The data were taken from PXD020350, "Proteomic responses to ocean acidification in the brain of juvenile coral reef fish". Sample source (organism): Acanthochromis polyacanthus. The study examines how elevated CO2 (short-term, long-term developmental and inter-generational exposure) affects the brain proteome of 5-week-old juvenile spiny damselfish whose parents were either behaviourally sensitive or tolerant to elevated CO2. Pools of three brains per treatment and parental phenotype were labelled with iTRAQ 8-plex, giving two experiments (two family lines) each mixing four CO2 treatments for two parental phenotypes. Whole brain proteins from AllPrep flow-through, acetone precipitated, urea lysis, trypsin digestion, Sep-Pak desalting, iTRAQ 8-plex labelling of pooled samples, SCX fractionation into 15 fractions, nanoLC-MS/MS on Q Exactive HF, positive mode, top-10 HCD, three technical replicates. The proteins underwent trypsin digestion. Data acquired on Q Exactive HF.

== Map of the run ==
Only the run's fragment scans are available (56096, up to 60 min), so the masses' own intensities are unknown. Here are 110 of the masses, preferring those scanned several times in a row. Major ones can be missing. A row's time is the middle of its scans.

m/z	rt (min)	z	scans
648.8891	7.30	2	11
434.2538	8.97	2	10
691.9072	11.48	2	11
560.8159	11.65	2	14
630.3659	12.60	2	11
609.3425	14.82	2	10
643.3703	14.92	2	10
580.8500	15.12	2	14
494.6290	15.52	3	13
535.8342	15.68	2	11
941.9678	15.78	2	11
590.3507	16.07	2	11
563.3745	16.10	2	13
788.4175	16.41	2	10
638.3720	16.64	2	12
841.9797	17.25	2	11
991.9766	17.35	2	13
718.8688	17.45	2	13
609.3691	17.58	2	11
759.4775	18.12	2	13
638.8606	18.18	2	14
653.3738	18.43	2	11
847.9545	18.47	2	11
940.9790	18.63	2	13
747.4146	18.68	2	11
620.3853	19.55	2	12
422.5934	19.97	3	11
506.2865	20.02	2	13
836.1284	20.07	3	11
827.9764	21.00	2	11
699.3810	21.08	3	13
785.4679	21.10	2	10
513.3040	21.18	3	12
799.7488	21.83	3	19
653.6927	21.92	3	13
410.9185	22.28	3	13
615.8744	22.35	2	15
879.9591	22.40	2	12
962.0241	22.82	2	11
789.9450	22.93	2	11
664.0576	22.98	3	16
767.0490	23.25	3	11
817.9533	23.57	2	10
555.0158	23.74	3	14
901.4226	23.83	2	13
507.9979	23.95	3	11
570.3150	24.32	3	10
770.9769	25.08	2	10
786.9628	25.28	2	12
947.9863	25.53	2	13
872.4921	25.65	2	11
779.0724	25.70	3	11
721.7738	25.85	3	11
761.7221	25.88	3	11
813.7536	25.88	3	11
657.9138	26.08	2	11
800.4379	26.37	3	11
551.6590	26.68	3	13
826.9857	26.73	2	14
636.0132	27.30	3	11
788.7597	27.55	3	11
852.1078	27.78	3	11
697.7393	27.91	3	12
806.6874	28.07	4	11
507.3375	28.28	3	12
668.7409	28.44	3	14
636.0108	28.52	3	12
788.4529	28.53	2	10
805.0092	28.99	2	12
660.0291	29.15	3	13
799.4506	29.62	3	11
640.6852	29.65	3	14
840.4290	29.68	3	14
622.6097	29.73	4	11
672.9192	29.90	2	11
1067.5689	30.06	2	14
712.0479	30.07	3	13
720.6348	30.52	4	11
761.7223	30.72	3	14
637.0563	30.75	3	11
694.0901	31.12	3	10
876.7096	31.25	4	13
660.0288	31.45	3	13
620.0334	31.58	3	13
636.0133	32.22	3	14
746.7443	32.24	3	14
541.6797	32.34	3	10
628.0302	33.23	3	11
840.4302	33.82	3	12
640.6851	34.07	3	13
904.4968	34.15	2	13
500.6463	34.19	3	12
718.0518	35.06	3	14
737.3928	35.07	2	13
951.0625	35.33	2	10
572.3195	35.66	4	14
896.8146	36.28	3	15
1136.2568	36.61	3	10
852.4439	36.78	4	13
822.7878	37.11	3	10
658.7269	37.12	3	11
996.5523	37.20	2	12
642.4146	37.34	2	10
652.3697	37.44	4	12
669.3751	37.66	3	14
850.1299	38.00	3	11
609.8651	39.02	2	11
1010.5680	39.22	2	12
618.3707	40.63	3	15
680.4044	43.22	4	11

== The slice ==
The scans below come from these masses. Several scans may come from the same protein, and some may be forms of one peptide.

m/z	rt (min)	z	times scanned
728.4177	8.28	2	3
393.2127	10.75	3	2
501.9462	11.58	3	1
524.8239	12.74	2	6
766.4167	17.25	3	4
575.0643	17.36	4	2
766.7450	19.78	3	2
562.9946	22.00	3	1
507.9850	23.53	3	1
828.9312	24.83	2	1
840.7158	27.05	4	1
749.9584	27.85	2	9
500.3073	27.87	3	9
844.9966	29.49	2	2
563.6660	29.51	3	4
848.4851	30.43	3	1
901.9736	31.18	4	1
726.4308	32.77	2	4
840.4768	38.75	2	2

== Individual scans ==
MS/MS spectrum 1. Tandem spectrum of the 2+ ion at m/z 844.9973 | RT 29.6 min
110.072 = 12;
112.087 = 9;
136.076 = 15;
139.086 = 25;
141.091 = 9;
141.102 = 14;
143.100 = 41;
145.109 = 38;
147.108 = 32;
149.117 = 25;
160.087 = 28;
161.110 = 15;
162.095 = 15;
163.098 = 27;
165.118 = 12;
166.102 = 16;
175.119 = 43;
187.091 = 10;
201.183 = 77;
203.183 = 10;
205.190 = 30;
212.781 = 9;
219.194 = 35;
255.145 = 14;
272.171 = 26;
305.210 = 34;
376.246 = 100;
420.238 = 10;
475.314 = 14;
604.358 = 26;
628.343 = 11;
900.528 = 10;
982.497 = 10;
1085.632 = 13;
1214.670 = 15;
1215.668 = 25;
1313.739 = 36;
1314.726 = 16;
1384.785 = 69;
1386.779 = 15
What it could be:
- [iTRAQ8plex]-AVESVLVSSQLPR: 90%
Peak annotations: 175.119 y1, 272.171 y2, 1085.632 y10, 1214.670 y11, 1313.739 y12, 376.246 b1, 475.314 b2, 604.358 b3, 255.145 y2-NH3, 112.087 Imm-R-NH3, 305.210 intact tag

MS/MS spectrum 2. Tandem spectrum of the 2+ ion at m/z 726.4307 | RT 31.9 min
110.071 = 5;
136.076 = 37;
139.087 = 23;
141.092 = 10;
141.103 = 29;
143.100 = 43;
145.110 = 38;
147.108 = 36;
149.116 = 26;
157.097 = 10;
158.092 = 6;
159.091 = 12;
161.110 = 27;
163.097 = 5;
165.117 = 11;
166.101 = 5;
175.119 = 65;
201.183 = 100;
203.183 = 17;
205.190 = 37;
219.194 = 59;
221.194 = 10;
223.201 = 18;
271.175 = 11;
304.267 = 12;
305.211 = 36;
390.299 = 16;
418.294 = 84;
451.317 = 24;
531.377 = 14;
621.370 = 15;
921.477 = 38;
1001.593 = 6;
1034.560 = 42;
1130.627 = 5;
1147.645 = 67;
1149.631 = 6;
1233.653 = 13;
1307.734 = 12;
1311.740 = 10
What it could be:
- [iTRAQ8plex]-LLGNELGYLR: 99%
Peak annotations: 175.119 y1, 621.370 y5, 921.477 y8, 1034.560 y9, 418.294 b1, 531.377 b2, 1001.593 b7, 158.092 y1-NH3, 271.175 y2-NH3, 390.299 a1, 136.076 Imm-Y, 305.211 intact tag

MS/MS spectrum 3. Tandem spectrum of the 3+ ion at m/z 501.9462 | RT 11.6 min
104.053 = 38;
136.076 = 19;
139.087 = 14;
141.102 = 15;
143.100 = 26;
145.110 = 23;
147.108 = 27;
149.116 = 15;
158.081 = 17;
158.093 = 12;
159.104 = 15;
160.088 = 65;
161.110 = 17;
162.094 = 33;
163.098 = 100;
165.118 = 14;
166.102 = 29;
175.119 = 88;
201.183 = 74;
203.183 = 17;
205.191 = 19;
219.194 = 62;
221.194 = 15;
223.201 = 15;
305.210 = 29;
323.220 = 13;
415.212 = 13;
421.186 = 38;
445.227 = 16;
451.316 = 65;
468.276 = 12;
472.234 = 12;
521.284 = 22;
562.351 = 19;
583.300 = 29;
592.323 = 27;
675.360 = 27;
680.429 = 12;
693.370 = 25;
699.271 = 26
What it could be:
- [iTRAQ8plex]-SEATMTQK[iTRAQ8plex]: 99%
Peak annotations: 451.316 y1, 680.429 y3, 521.284 b2, 592.323 b3, 693.370 b4, 562.351 y2-NH3, 675.360 b4-H2O, 104.053 Imm-M, 305.210 intact tag

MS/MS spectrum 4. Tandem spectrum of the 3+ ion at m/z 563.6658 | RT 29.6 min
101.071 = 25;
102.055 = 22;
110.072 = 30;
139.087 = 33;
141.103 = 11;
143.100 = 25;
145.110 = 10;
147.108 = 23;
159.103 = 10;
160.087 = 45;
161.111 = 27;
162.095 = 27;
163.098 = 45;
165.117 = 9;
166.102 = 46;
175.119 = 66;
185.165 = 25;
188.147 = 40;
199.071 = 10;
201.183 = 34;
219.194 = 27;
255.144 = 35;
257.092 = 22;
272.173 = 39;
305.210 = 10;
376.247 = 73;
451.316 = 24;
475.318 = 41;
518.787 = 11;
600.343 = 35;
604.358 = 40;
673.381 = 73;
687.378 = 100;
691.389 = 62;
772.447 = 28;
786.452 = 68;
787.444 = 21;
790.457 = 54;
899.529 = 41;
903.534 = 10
The same neutral mass as scan 1, at another charge and at about the same time. The peaks in common include scan 1's b1, b2, b3, y1 and y2.
What it could be:
- [iTRAQ8plex]-AVESVLVSSQLPR: 99%
Peak annotations: 175.119 y1, 272.173 y2, 600.343 y5, 687.378 y6, 786.452 y7, 899.529 y8, 376.247 b1, 475.318 b2, 604.358 b3, 691.389 b4, 790.457 b5, 903.534 b6, 255.144 y2-NH3, 673.381 b4-H2O, 772.447 b5-H2O, 101.071 Imm-Q, 102.055 Imm-E, 305.210 intact tag

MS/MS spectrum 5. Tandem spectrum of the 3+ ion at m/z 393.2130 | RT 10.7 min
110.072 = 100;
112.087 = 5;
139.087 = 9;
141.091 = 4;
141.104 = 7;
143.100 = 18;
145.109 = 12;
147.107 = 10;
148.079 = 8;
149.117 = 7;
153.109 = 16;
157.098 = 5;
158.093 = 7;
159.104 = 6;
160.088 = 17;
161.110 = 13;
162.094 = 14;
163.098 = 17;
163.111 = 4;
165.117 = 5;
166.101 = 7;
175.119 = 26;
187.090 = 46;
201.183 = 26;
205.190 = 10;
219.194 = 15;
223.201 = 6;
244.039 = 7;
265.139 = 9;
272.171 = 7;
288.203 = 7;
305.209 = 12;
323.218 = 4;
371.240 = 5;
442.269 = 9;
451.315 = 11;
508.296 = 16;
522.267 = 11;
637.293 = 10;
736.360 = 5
What it could be:
- [iTRAQ8plex]-HVDFAER: 99%
Peak annotations: 175.119 y1, 522.267 y4, 637.293 y5, 736.360 y6, 442.269 b1, 158.093 y1-NH3, 110.072 Imm-H, 112.087 Imm-R-NH3

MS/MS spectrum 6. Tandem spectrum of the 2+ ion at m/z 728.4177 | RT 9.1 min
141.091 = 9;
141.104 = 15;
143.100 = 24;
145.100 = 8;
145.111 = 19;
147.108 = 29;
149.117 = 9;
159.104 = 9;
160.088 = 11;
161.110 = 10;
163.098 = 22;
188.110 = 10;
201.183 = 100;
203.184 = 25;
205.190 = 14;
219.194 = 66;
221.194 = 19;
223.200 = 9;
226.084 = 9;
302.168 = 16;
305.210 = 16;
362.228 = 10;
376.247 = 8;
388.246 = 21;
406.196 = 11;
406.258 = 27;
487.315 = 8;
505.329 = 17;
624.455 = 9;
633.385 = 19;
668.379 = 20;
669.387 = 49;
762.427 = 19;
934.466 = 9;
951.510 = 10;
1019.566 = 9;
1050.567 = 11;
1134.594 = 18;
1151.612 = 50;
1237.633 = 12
What it could be:
- [iTRAQ8plex]-TVQEK[iTRAQ8plex]EN: 99%
Peak annotations: 951.510 y5, 1050.567 y6, 406.258 b1, 505.329 b2, 633.385 b3, 762.427 b4, 934.466 y5-NH3, 487.315 b2-H2O, 305.210 intact tag

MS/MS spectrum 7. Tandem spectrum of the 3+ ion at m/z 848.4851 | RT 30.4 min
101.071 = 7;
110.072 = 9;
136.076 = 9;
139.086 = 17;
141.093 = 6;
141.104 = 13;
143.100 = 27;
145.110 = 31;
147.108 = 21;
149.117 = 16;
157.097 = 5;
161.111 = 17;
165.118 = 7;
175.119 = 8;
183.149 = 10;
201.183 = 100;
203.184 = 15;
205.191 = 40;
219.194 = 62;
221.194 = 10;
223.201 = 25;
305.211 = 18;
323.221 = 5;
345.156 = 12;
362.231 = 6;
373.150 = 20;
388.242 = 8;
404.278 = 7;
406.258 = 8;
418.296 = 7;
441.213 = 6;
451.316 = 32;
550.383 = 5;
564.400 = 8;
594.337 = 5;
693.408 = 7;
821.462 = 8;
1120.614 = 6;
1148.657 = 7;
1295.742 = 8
What it could be:
- [iTRAQ8plex]-TTSVQSLNIFPFRPEAK[iTRAQ8plex]: 90%
Peak annotations: 451.316 y1, 1148.657 y7, 1295.742 y8, 406.258 b1, 594.337 b3, 693.408 b4, 821.462 b5, 101.071 Imm-Q, 305.211 intact tag

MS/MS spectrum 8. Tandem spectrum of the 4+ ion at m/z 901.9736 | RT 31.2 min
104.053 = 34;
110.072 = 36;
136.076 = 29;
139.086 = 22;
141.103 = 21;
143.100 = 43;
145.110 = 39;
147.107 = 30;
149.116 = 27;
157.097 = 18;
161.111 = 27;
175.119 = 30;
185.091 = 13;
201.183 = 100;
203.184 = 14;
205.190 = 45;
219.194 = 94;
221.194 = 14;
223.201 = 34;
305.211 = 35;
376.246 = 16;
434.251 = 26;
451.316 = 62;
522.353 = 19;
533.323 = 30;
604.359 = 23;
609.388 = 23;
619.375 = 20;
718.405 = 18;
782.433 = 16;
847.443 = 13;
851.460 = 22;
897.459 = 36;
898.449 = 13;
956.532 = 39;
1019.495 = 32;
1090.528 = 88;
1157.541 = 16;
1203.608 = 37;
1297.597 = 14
What it could be:
- [iTRAQ8plex]-SNLYDMEASMAVGK[iTRAQ8plex]DVVETPSYSAK[iTRAQ8plex]: 90%
Peak annotations: 451.316 y1, 522.353 y2, 609.388 y3, 956.532 y6, 619.375 b3, 782.433 b4, 897.459 b5, 1157.541 b7, 1297.597 b9-H2O, 104.053 Imm-M, 136.076 Imm-Y, 305.211 intact tag

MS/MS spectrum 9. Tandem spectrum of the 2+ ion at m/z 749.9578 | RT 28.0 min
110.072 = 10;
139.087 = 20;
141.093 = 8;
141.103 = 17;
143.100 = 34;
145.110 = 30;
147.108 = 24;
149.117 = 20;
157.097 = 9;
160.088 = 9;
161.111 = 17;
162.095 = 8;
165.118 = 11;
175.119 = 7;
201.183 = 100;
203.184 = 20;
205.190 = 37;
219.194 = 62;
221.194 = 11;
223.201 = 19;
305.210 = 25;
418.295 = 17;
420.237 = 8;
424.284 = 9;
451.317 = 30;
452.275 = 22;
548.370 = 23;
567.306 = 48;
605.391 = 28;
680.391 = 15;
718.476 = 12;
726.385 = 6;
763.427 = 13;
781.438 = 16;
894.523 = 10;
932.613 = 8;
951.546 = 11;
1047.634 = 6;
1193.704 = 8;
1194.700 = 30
What it could be:
- [iTRAQ8plex]-FDLTLGPK[iTRAQ8plex]: 99%
Peak annotations: 451.317 y1, 548.370 y2, 605.391 y3, 718.476 y4, 932.613 y6, 1047.634 y7, 567.306 b2, 680.391 b3, 781.438 b4, 894.523 b5, 951.546 b6, 763.427 b4-H2O, 424.284 a1, 305.210 intact tag

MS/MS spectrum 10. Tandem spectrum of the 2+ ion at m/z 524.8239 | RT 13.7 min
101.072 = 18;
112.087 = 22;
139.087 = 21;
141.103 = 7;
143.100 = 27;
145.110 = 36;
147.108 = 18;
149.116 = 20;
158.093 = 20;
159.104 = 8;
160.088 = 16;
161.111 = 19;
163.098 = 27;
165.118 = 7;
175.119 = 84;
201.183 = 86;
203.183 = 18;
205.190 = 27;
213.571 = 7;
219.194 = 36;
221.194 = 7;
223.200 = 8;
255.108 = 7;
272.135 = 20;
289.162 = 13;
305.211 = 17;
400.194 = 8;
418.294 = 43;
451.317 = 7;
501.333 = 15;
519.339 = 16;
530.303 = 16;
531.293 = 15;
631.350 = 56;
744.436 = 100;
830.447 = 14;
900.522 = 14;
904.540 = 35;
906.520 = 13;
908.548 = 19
What it could be: unknown

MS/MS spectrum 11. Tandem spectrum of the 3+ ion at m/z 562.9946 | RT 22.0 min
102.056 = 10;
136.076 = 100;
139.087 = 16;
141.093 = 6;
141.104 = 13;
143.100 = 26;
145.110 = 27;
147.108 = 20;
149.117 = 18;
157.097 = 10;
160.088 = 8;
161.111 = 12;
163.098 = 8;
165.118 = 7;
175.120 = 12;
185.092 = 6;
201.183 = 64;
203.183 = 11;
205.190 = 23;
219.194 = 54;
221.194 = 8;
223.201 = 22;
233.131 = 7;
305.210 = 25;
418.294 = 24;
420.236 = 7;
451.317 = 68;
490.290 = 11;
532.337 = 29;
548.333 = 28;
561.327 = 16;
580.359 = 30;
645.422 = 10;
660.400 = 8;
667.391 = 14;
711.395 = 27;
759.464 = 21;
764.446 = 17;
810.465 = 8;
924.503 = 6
What it could be:
- [iTRAQ8plex]-INLNYPSEK[iTRAQ8plex] selected as M+1: 90%
Peak annotations: 451.317 y1, 580.359 y2, 667.391 y3, 764.446 y4, 418.294 b1, 532.337 b2, 645.422 b3, 759.464 b4, 102.056 Imm-E, 136.076 Imm-Y, 305.210 intact tag
Another precursor seems to contribute: [iTRAQ8plex]-TAAYVNAIEK[iTRAQ8plex] (3+, m/z 563.33): 548.333 b3, 711.395 b4, 810.465 b5, 924.503 b6

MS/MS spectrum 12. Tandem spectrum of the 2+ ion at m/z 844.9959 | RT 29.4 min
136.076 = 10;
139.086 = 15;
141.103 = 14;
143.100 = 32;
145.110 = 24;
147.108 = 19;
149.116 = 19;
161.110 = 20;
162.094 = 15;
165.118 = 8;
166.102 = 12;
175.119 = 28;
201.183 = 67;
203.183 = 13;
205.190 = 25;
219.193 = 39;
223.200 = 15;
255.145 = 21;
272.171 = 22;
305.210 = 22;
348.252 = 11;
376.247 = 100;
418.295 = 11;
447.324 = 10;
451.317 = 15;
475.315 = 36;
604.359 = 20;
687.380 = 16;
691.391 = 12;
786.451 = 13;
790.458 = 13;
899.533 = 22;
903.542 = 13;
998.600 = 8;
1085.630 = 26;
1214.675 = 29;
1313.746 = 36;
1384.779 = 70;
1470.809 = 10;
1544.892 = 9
The same neutral mass as scan 4, in a different charge state and at about the same time. Recurring here: scan 4's b4, b5, b6, y1, y2, y6, y7 and y8.
What it could be:
- [iTRAQ8plex]-AVESVLVSSQLPR: 99%
Peak annotations: 175.119 y1, 272.171 y2, 687.380 y6, 786.451 y7, 899.533 y8, 998.600 y9, 1085.630 y10, 1214.675 y11, 1313.746 y12, 376.247 b1, 475.315 b2, 604.359 b3, 691.391 b4, 790.458 b5, 903.542 b6, 255.145 y2-NH3, 348.252 a1, 447.324 a2, 305.210 intact tag

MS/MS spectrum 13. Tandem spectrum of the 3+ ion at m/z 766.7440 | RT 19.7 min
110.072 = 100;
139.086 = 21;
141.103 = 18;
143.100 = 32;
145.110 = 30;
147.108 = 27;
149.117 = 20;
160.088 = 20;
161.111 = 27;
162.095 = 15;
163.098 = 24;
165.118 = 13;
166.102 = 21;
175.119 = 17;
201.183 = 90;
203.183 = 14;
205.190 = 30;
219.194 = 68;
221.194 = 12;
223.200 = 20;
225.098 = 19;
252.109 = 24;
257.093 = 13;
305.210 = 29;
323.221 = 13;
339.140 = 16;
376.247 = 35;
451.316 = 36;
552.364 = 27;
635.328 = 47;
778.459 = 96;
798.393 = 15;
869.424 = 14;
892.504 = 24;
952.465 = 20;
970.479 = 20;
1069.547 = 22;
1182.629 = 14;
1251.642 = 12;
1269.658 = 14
What it could be:
- [iTRAQ8plex]-ASGN[Deamidated]YATVISHNPETK[iTRAQ8plex]: 95%
Peak annotations: 451.316 y1, 552.364 y2, 778.459 y4, 892.504 y5, 376.247 b1, 635.328 b4, 798.393 b5, 869.424 b6, 970.479 b7, 1069.547 b8, 1182.629 b9, 1269.658 b10, 952.465 b7-H2O, 1251.642 b10-H2O, 225.098 int SH, 252.109 int HN, 339.140 int SHN, 110.072 Imm-H, 305.210 intact tag

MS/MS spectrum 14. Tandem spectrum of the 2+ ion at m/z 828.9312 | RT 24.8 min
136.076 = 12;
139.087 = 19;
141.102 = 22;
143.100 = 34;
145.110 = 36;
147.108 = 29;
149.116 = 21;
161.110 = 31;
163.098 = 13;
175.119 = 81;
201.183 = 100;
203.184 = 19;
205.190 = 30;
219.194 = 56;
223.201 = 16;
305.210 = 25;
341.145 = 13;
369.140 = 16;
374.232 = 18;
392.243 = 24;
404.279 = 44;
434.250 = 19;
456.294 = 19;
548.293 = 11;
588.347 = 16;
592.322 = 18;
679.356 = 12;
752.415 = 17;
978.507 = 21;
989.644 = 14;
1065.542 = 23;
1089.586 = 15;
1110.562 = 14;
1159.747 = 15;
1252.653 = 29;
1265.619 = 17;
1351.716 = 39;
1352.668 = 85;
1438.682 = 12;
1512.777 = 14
What it could be:
- [iTRAQ8plex]-SAESPEAMVYLR: 90%
Peak annotations: 175.119 y1, 752.415 y6, 978.507 y8, 1065.542 y9, 1265.619 y11, 392.243 b1, 592.322 b3, 679.356 b4, 136.076 Imm-Y

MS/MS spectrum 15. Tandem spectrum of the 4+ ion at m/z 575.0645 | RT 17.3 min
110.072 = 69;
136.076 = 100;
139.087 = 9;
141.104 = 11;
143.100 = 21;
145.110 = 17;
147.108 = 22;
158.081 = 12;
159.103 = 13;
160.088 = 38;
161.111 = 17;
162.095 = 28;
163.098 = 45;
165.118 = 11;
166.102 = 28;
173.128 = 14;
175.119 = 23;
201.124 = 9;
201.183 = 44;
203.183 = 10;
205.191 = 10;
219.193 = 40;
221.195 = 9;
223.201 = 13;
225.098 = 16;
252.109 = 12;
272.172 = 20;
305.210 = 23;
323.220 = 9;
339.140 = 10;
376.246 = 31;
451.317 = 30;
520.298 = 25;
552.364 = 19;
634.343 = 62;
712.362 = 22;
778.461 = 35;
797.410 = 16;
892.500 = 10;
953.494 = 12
Against scan 13, this peptide measures about 0.98 Da lighter. The peaks in common include that scan's b1, y1, y2, y4 and y5. Moved by the same mass: that scan's b4 to 634.343, b5 to 797.410.
What it could be:
- [iTRAQ8plex]-ASGNYATVISHNPETK[iTRAQ8plex]: 99%
Peak annotations: 451.317 y1, 552.364 y2, 778.461 y4, 892.500 y5, 376.246 b1, 520.298 b3, 634.343 b4, 797.410 b5, 173.128 int TV-CO, 201.124 int TV, 225.098 int SH, 252.109 int HN, 339.140 int SHN, 110.072 Imm-H, 136.076 Imm-Y, 305.210 intact tag

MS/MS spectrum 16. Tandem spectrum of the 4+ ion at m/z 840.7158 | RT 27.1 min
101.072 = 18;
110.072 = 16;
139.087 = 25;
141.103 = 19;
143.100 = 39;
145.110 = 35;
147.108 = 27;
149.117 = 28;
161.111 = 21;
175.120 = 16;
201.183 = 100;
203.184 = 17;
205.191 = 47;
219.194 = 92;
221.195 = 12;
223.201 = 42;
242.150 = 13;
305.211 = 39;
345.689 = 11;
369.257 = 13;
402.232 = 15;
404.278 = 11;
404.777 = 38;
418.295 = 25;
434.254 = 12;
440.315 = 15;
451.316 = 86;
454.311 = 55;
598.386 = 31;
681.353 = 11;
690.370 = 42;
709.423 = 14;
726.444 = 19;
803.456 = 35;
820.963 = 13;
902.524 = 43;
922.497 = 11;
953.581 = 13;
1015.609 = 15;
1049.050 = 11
What it could be:
- [iTRAQ8plex]-GTMSLQAGASK[iTRAQ8plex]PDENPTINIQFK[iTRAQ8plex]: 90%
Peak annotations: 451.316 y1, 598.386 y2, 726.444 y3, 681.353 b4, 922.497 b6, 820.963 b11++, 709.423 y3-NH3, 101.072 Imm-Q, 305.211 intact tag

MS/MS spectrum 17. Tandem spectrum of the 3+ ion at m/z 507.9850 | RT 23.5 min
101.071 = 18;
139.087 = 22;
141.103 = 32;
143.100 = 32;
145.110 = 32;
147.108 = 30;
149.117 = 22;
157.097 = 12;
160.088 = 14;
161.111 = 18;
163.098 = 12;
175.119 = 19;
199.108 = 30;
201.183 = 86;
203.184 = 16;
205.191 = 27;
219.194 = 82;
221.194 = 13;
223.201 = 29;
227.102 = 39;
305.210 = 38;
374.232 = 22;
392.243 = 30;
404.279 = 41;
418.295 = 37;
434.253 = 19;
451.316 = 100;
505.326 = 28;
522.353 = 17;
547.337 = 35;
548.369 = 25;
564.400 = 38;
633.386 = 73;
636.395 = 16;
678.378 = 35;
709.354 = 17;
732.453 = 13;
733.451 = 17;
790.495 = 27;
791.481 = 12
What it could be:
- [iTRAQ8plex]-SLQVPEIK[iTRAQ8plex]: 95%
Peak annotations: 451.316 y1, 564.400 y2, 790.495 y4, 392.243 b1, 505.326 b2, 633.386 b3, 732.453 b4, 101.071 Imm-Q, 305.210 intact tag

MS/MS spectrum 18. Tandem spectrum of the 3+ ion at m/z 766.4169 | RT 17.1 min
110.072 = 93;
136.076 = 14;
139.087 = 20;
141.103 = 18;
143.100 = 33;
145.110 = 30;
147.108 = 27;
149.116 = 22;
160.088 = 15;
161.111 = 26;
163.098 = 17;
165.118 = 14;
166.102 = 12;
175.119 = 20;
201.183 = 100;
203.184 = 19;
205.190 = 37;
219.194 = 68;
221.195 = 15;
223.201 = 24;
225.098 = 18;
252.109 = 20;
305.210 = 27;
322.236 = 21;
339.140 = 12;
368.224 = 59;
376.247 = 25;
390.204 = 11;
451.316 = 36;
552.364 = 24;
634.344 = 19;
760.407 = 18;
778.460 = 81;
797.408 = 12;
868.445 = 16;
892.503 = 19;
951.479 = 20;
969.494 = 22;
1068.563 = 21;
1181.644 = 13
Same neutral mass as scan 15, in a different charge state and at about the same time. Recurring here: that scan's b1, b4, b5, y1, y2, y4 and y5.
What it could be:
- [iTRAQ8plex]-ASGNYATVISHNPETK[iTRAQ8plex]: 99%
Peak annotations: 451.316 y1, 552.364 y2, 778.460 y4, 892.503 y5, 376.247 b1, 634.344 b4, 797.408 b5, 868.445 b6, 969.494 b7, 1068.563 b8, 1181.644 b9, 951.479 b7-H2O, 339.140 int SHN, 110.072 Imm-H, 136.076 Imm-Y, 305.210 intact tag

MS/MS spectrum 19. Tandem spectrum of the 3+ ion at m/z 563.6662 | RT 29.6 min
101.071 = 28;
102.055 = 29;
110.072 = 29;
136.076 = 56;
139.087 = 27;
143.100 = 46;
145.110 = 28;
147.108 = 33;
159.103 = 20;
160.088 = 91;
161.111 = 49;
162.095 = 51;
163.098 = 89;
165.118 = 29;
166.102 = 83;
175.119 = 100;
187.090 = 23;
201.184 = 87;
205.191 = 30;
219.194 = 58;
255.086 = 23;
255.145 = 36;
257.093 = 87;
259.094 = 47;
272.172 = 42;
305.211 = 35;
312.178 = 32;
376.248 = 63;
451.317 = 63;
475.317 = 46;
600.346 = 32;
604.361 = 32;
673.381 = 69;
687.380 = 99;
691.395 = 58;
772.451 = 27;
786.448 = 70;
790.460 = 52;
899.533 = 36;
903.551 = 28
Same neutral mass as scan 12, in a different charge state and at about the same time. Shared peaks include that scan's b4, b5, b6, y1, y2, y6, y7 and y8.
What it could be:
- [iTRAQ8plex]-AVESVLVSSQLPR: 99%
Peak annotations: 175.119 y1, 272.172 y2, 600.346 y5, 687.380 y6, 786.448 y7, 899.533 y8, 376.248 b1, 475.317 b2, 604.361 b3, 691.395 b4, 790.460 b5, 903.551 b6, 255.145 y2-NH3, 673.381 b4-H2O, 772.451 b5-H2O, 101.071 Imm-Q, 102.055 Imm-E, 305.211 intact tag

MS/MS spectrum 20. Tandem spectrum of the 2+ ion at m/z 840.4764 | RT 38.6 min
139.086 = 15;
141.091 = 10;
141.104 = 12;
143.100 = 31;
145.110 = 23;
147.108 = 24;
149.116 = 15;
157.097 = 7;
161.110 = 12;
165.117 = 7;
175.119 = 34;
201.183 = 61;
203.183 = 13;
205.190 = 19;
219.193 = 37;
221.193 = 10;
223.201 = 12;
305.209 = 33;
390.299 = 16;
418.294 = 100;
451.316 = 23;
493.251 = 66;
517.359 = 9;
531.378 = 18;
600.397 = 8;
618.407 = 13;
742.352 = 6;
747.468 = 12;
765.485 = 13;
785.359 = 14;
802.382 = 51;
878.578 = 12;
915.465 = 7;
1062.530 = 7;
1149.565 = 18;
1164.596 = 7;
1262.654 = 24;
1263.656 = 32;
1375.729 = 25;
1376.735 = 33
What it could be:
- [iTRAQ8plex]-ILSFIPPDGNFR: 99%
Peak annotations: 175.119 y1, 493.251 y4, 802.382 y7, 915.465 y8, 1062.530 y9, 1149.565 y10, 1262.654 y11, 418.294 b1, 531.378 b2, 618.407 b3, 765.485 b4, 878.578 b5, 785.359 y7-NH3, 600.397 b3-H2O, 747.468 b4-H2O, 390.299 a1, 305.209 intact tag, 1263.656 y11 isotope

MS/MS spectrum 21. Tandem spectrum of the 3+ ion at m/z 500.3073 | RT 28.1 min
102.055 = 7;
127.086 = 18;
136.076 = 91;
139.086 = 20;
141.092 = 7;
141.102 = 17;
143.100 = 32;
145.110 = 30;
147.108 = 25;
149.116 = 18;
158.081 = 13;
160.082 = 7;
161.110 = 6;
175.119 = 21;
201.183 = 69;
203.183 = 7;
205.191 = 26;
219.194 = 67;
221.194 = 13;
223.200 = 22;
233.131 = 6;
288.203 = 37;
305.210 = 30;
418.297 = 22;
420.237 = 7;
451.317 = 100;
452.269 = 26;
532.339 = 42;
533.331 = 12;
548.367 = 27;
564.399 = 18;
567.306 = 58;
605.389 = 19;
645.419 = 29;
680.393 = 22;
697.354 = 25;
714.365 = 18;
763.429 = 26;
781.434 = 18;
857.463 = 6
Same neutral mass as scan 9, in a different charge state and at about the same time. Recurring here: scan 9's b2, b3, b4, y1, y2 and y3.
What it could be:
- [iTRAQ8plex]-FDLTLGPK[iTRAQ8plex]: 99%
Peak annotations: 451.317 y1, 548.367 y2, 605.389 y3, 567.306 b2, 680.393 b3, 781.434 b4, 763.429 b4-H2O, 305.210 intact tag

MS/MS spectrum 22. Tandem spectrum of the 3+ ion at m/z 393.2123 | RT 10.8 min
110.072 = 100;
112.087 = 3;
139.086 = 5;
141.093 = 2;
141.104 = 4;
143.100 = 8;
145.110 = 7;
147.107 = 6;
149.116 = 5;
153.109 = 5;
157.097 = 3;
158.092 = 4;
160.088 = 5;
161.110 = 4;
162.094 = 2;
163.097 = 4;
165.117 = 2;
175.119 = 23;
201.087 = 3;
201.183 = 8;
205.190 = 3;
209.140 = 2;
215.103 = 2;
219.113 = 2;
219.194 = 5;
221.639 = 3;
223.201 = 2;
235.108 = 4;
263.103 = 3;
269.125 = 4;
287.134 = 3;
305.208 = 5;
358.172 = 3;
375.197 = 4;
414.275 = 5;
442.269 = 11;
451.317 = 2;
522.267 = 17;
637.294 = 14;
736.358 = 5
Same precursor as scan 5 and at about the same time. Recurring here: that scan's b1, y1, y4, y5 and y6.
What it could be:
- [iTRAQ8plex]-HVDFAER: 99%
Peak annotations: 175.119 y1, 375.197 y3, 522.267 y4, 637.294 y5, 736.358 y6, 442.269 b1, 221.639 b1++, 158.092 y1-NH3, 287.134 y2-NH3, 358.172 y3-NH3, 414.275 a1, 201.087 int AE, 215.103 int VD, 219.113 int FA, 235.108 int DF-CO, 263.103 int DF, 110.072 Imm-H, 112.087 Imm-R-NH3

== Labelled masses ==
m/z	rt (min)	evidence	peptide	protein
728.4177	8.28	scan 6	[iTRAQ8plex]-TVQEK[iTRAQ8plex]EN	Large ribosomal subunit protein uL2 (A0A3Q1EE25)
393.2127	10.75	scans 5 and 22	[iTRAQ8plex]-HVDFAER	Large ribosomal subunit protein uL2 (A0A3Q1EE25)
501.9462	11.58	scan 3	[iTRAQ8plex]-SEATMTQK[iTRAQ8plex]	Vitellogenin domain-containing protein (A0A3Q1HIE0)
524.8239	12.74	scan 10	unlabelled	-
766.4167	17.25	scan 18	[iTRAQ8plex]-ASGNYATVISHNPETK[iTRAQ8plex]	Large ribosomal subunit protein uL2 (A0A3Q1EE25)
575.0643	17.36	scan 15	[iTRAQ8plex]-ASGNYATVISHNPETK[iTRAQ8plex]	Large ribosomal subunit protein uL2 (A0A3Q1EE25)
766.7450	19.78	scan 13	[iTRAQ8plex]-ASGN[Deamidated]YATVISHNPETK[iTRAQ8plex]	Large ribosomal subunit protein uL2 (A0A3Q1EE25)
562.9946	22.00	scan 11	[iTRAQ8plex]-INLNYPSEK[iTRAQ8plex] selected as M+1	Basal cell adhesion molecule (Lutheran blood group) (A0A3Q1F6X9)
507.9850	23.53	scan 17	[iTRAQ8plex]-SLQVPEIK[iTRAQ8plex]	Vitellogenin domain-containing protein (A0A3Q1HIE0)
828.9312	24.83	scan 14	[iTRAQ8plex]-SAESPEAMVYLR	Vitellogenin domain-containing protein (A0A3Q1HIE0)
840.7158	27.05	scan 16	[iTRAQ8plex]-GTMSLQAGASK[iTRAQ8plex]PDENPTINIQFK[iTRAQ8plex]	AP-3 complex subunit mu-2 (A0A3Q1F277)
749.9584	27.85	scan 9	[iTRAQ8plex]-FDLTLGPK[iTRAQ8plex]	AP-3 complex subunit mu-2 (A0A3Q1F277)
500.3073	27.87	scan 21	[iTRAQ8plex]-FDLTLGPK[iTRAQ8plex]	AP-3 complex subunit mu-2 (A0A3Q1F277)
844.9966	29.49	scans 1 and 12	[iTRAQ8plex]-AVESVLVSSQLPR	AP-3 complex subunit mu-2 (A0A3Q1F277)
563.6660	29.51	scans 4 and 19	[iTRAQ8plex]-AVESVLVSSQLPR	AP-3 complex subunit mu-2 (A0A3Q1F277)
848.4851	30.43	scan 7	[iTRAQ8plex]-TTSVQSLNIFPFRPEAK[iTRAQ8plex]	Vitellogenin domain-containing protein (A0A3Q1HIE0)
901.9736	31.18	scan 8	[iTRAQ8plex]-SNLYDMEASMAVGK[iTRAQ8plex]DVVETPSYSAK[iTRAQ8plex]	Vitellogenin domain-containing protein (A0A3Q1HIE0)
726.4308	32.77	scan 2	[iTRAQ8plex]-LLGNELGYLR	Vitellogenin domain-containing protein (A0A3Q1HIE0)
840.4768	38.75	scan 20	[iTRAQ8plex]-ILSFIPPDGNFR	AP-3 complex subunit mu-2 (A0A3Q1F277)

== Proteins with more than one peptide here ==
- Scans 1, 4, 9, 12, 16, 19, 20 and 21: 4 peptides of AP-3 complex subunit mu-2 (A0A3Q1F277). These scans cover residues 247-258, 291-298, 304-316 and 356-378 of its 418 residues.
- Scans 2, 3, 7, 8, 14 and 17: 6 peptides of Vitellogenin domain-containing protein (A0A3Q1HIE0). These scans cover residues 361-382, 703-727, 836-852, 1374-1381 and 1524-1531 of its 2170 residues.
- Scans 5, 6, 13, 15, 18 and 22: 3 peptides of Large ribosomal subunit protein uL2 (A0A3Q1EE25). These scans cover residues 31-37, 129-144 and 251-257 of its 257 residues.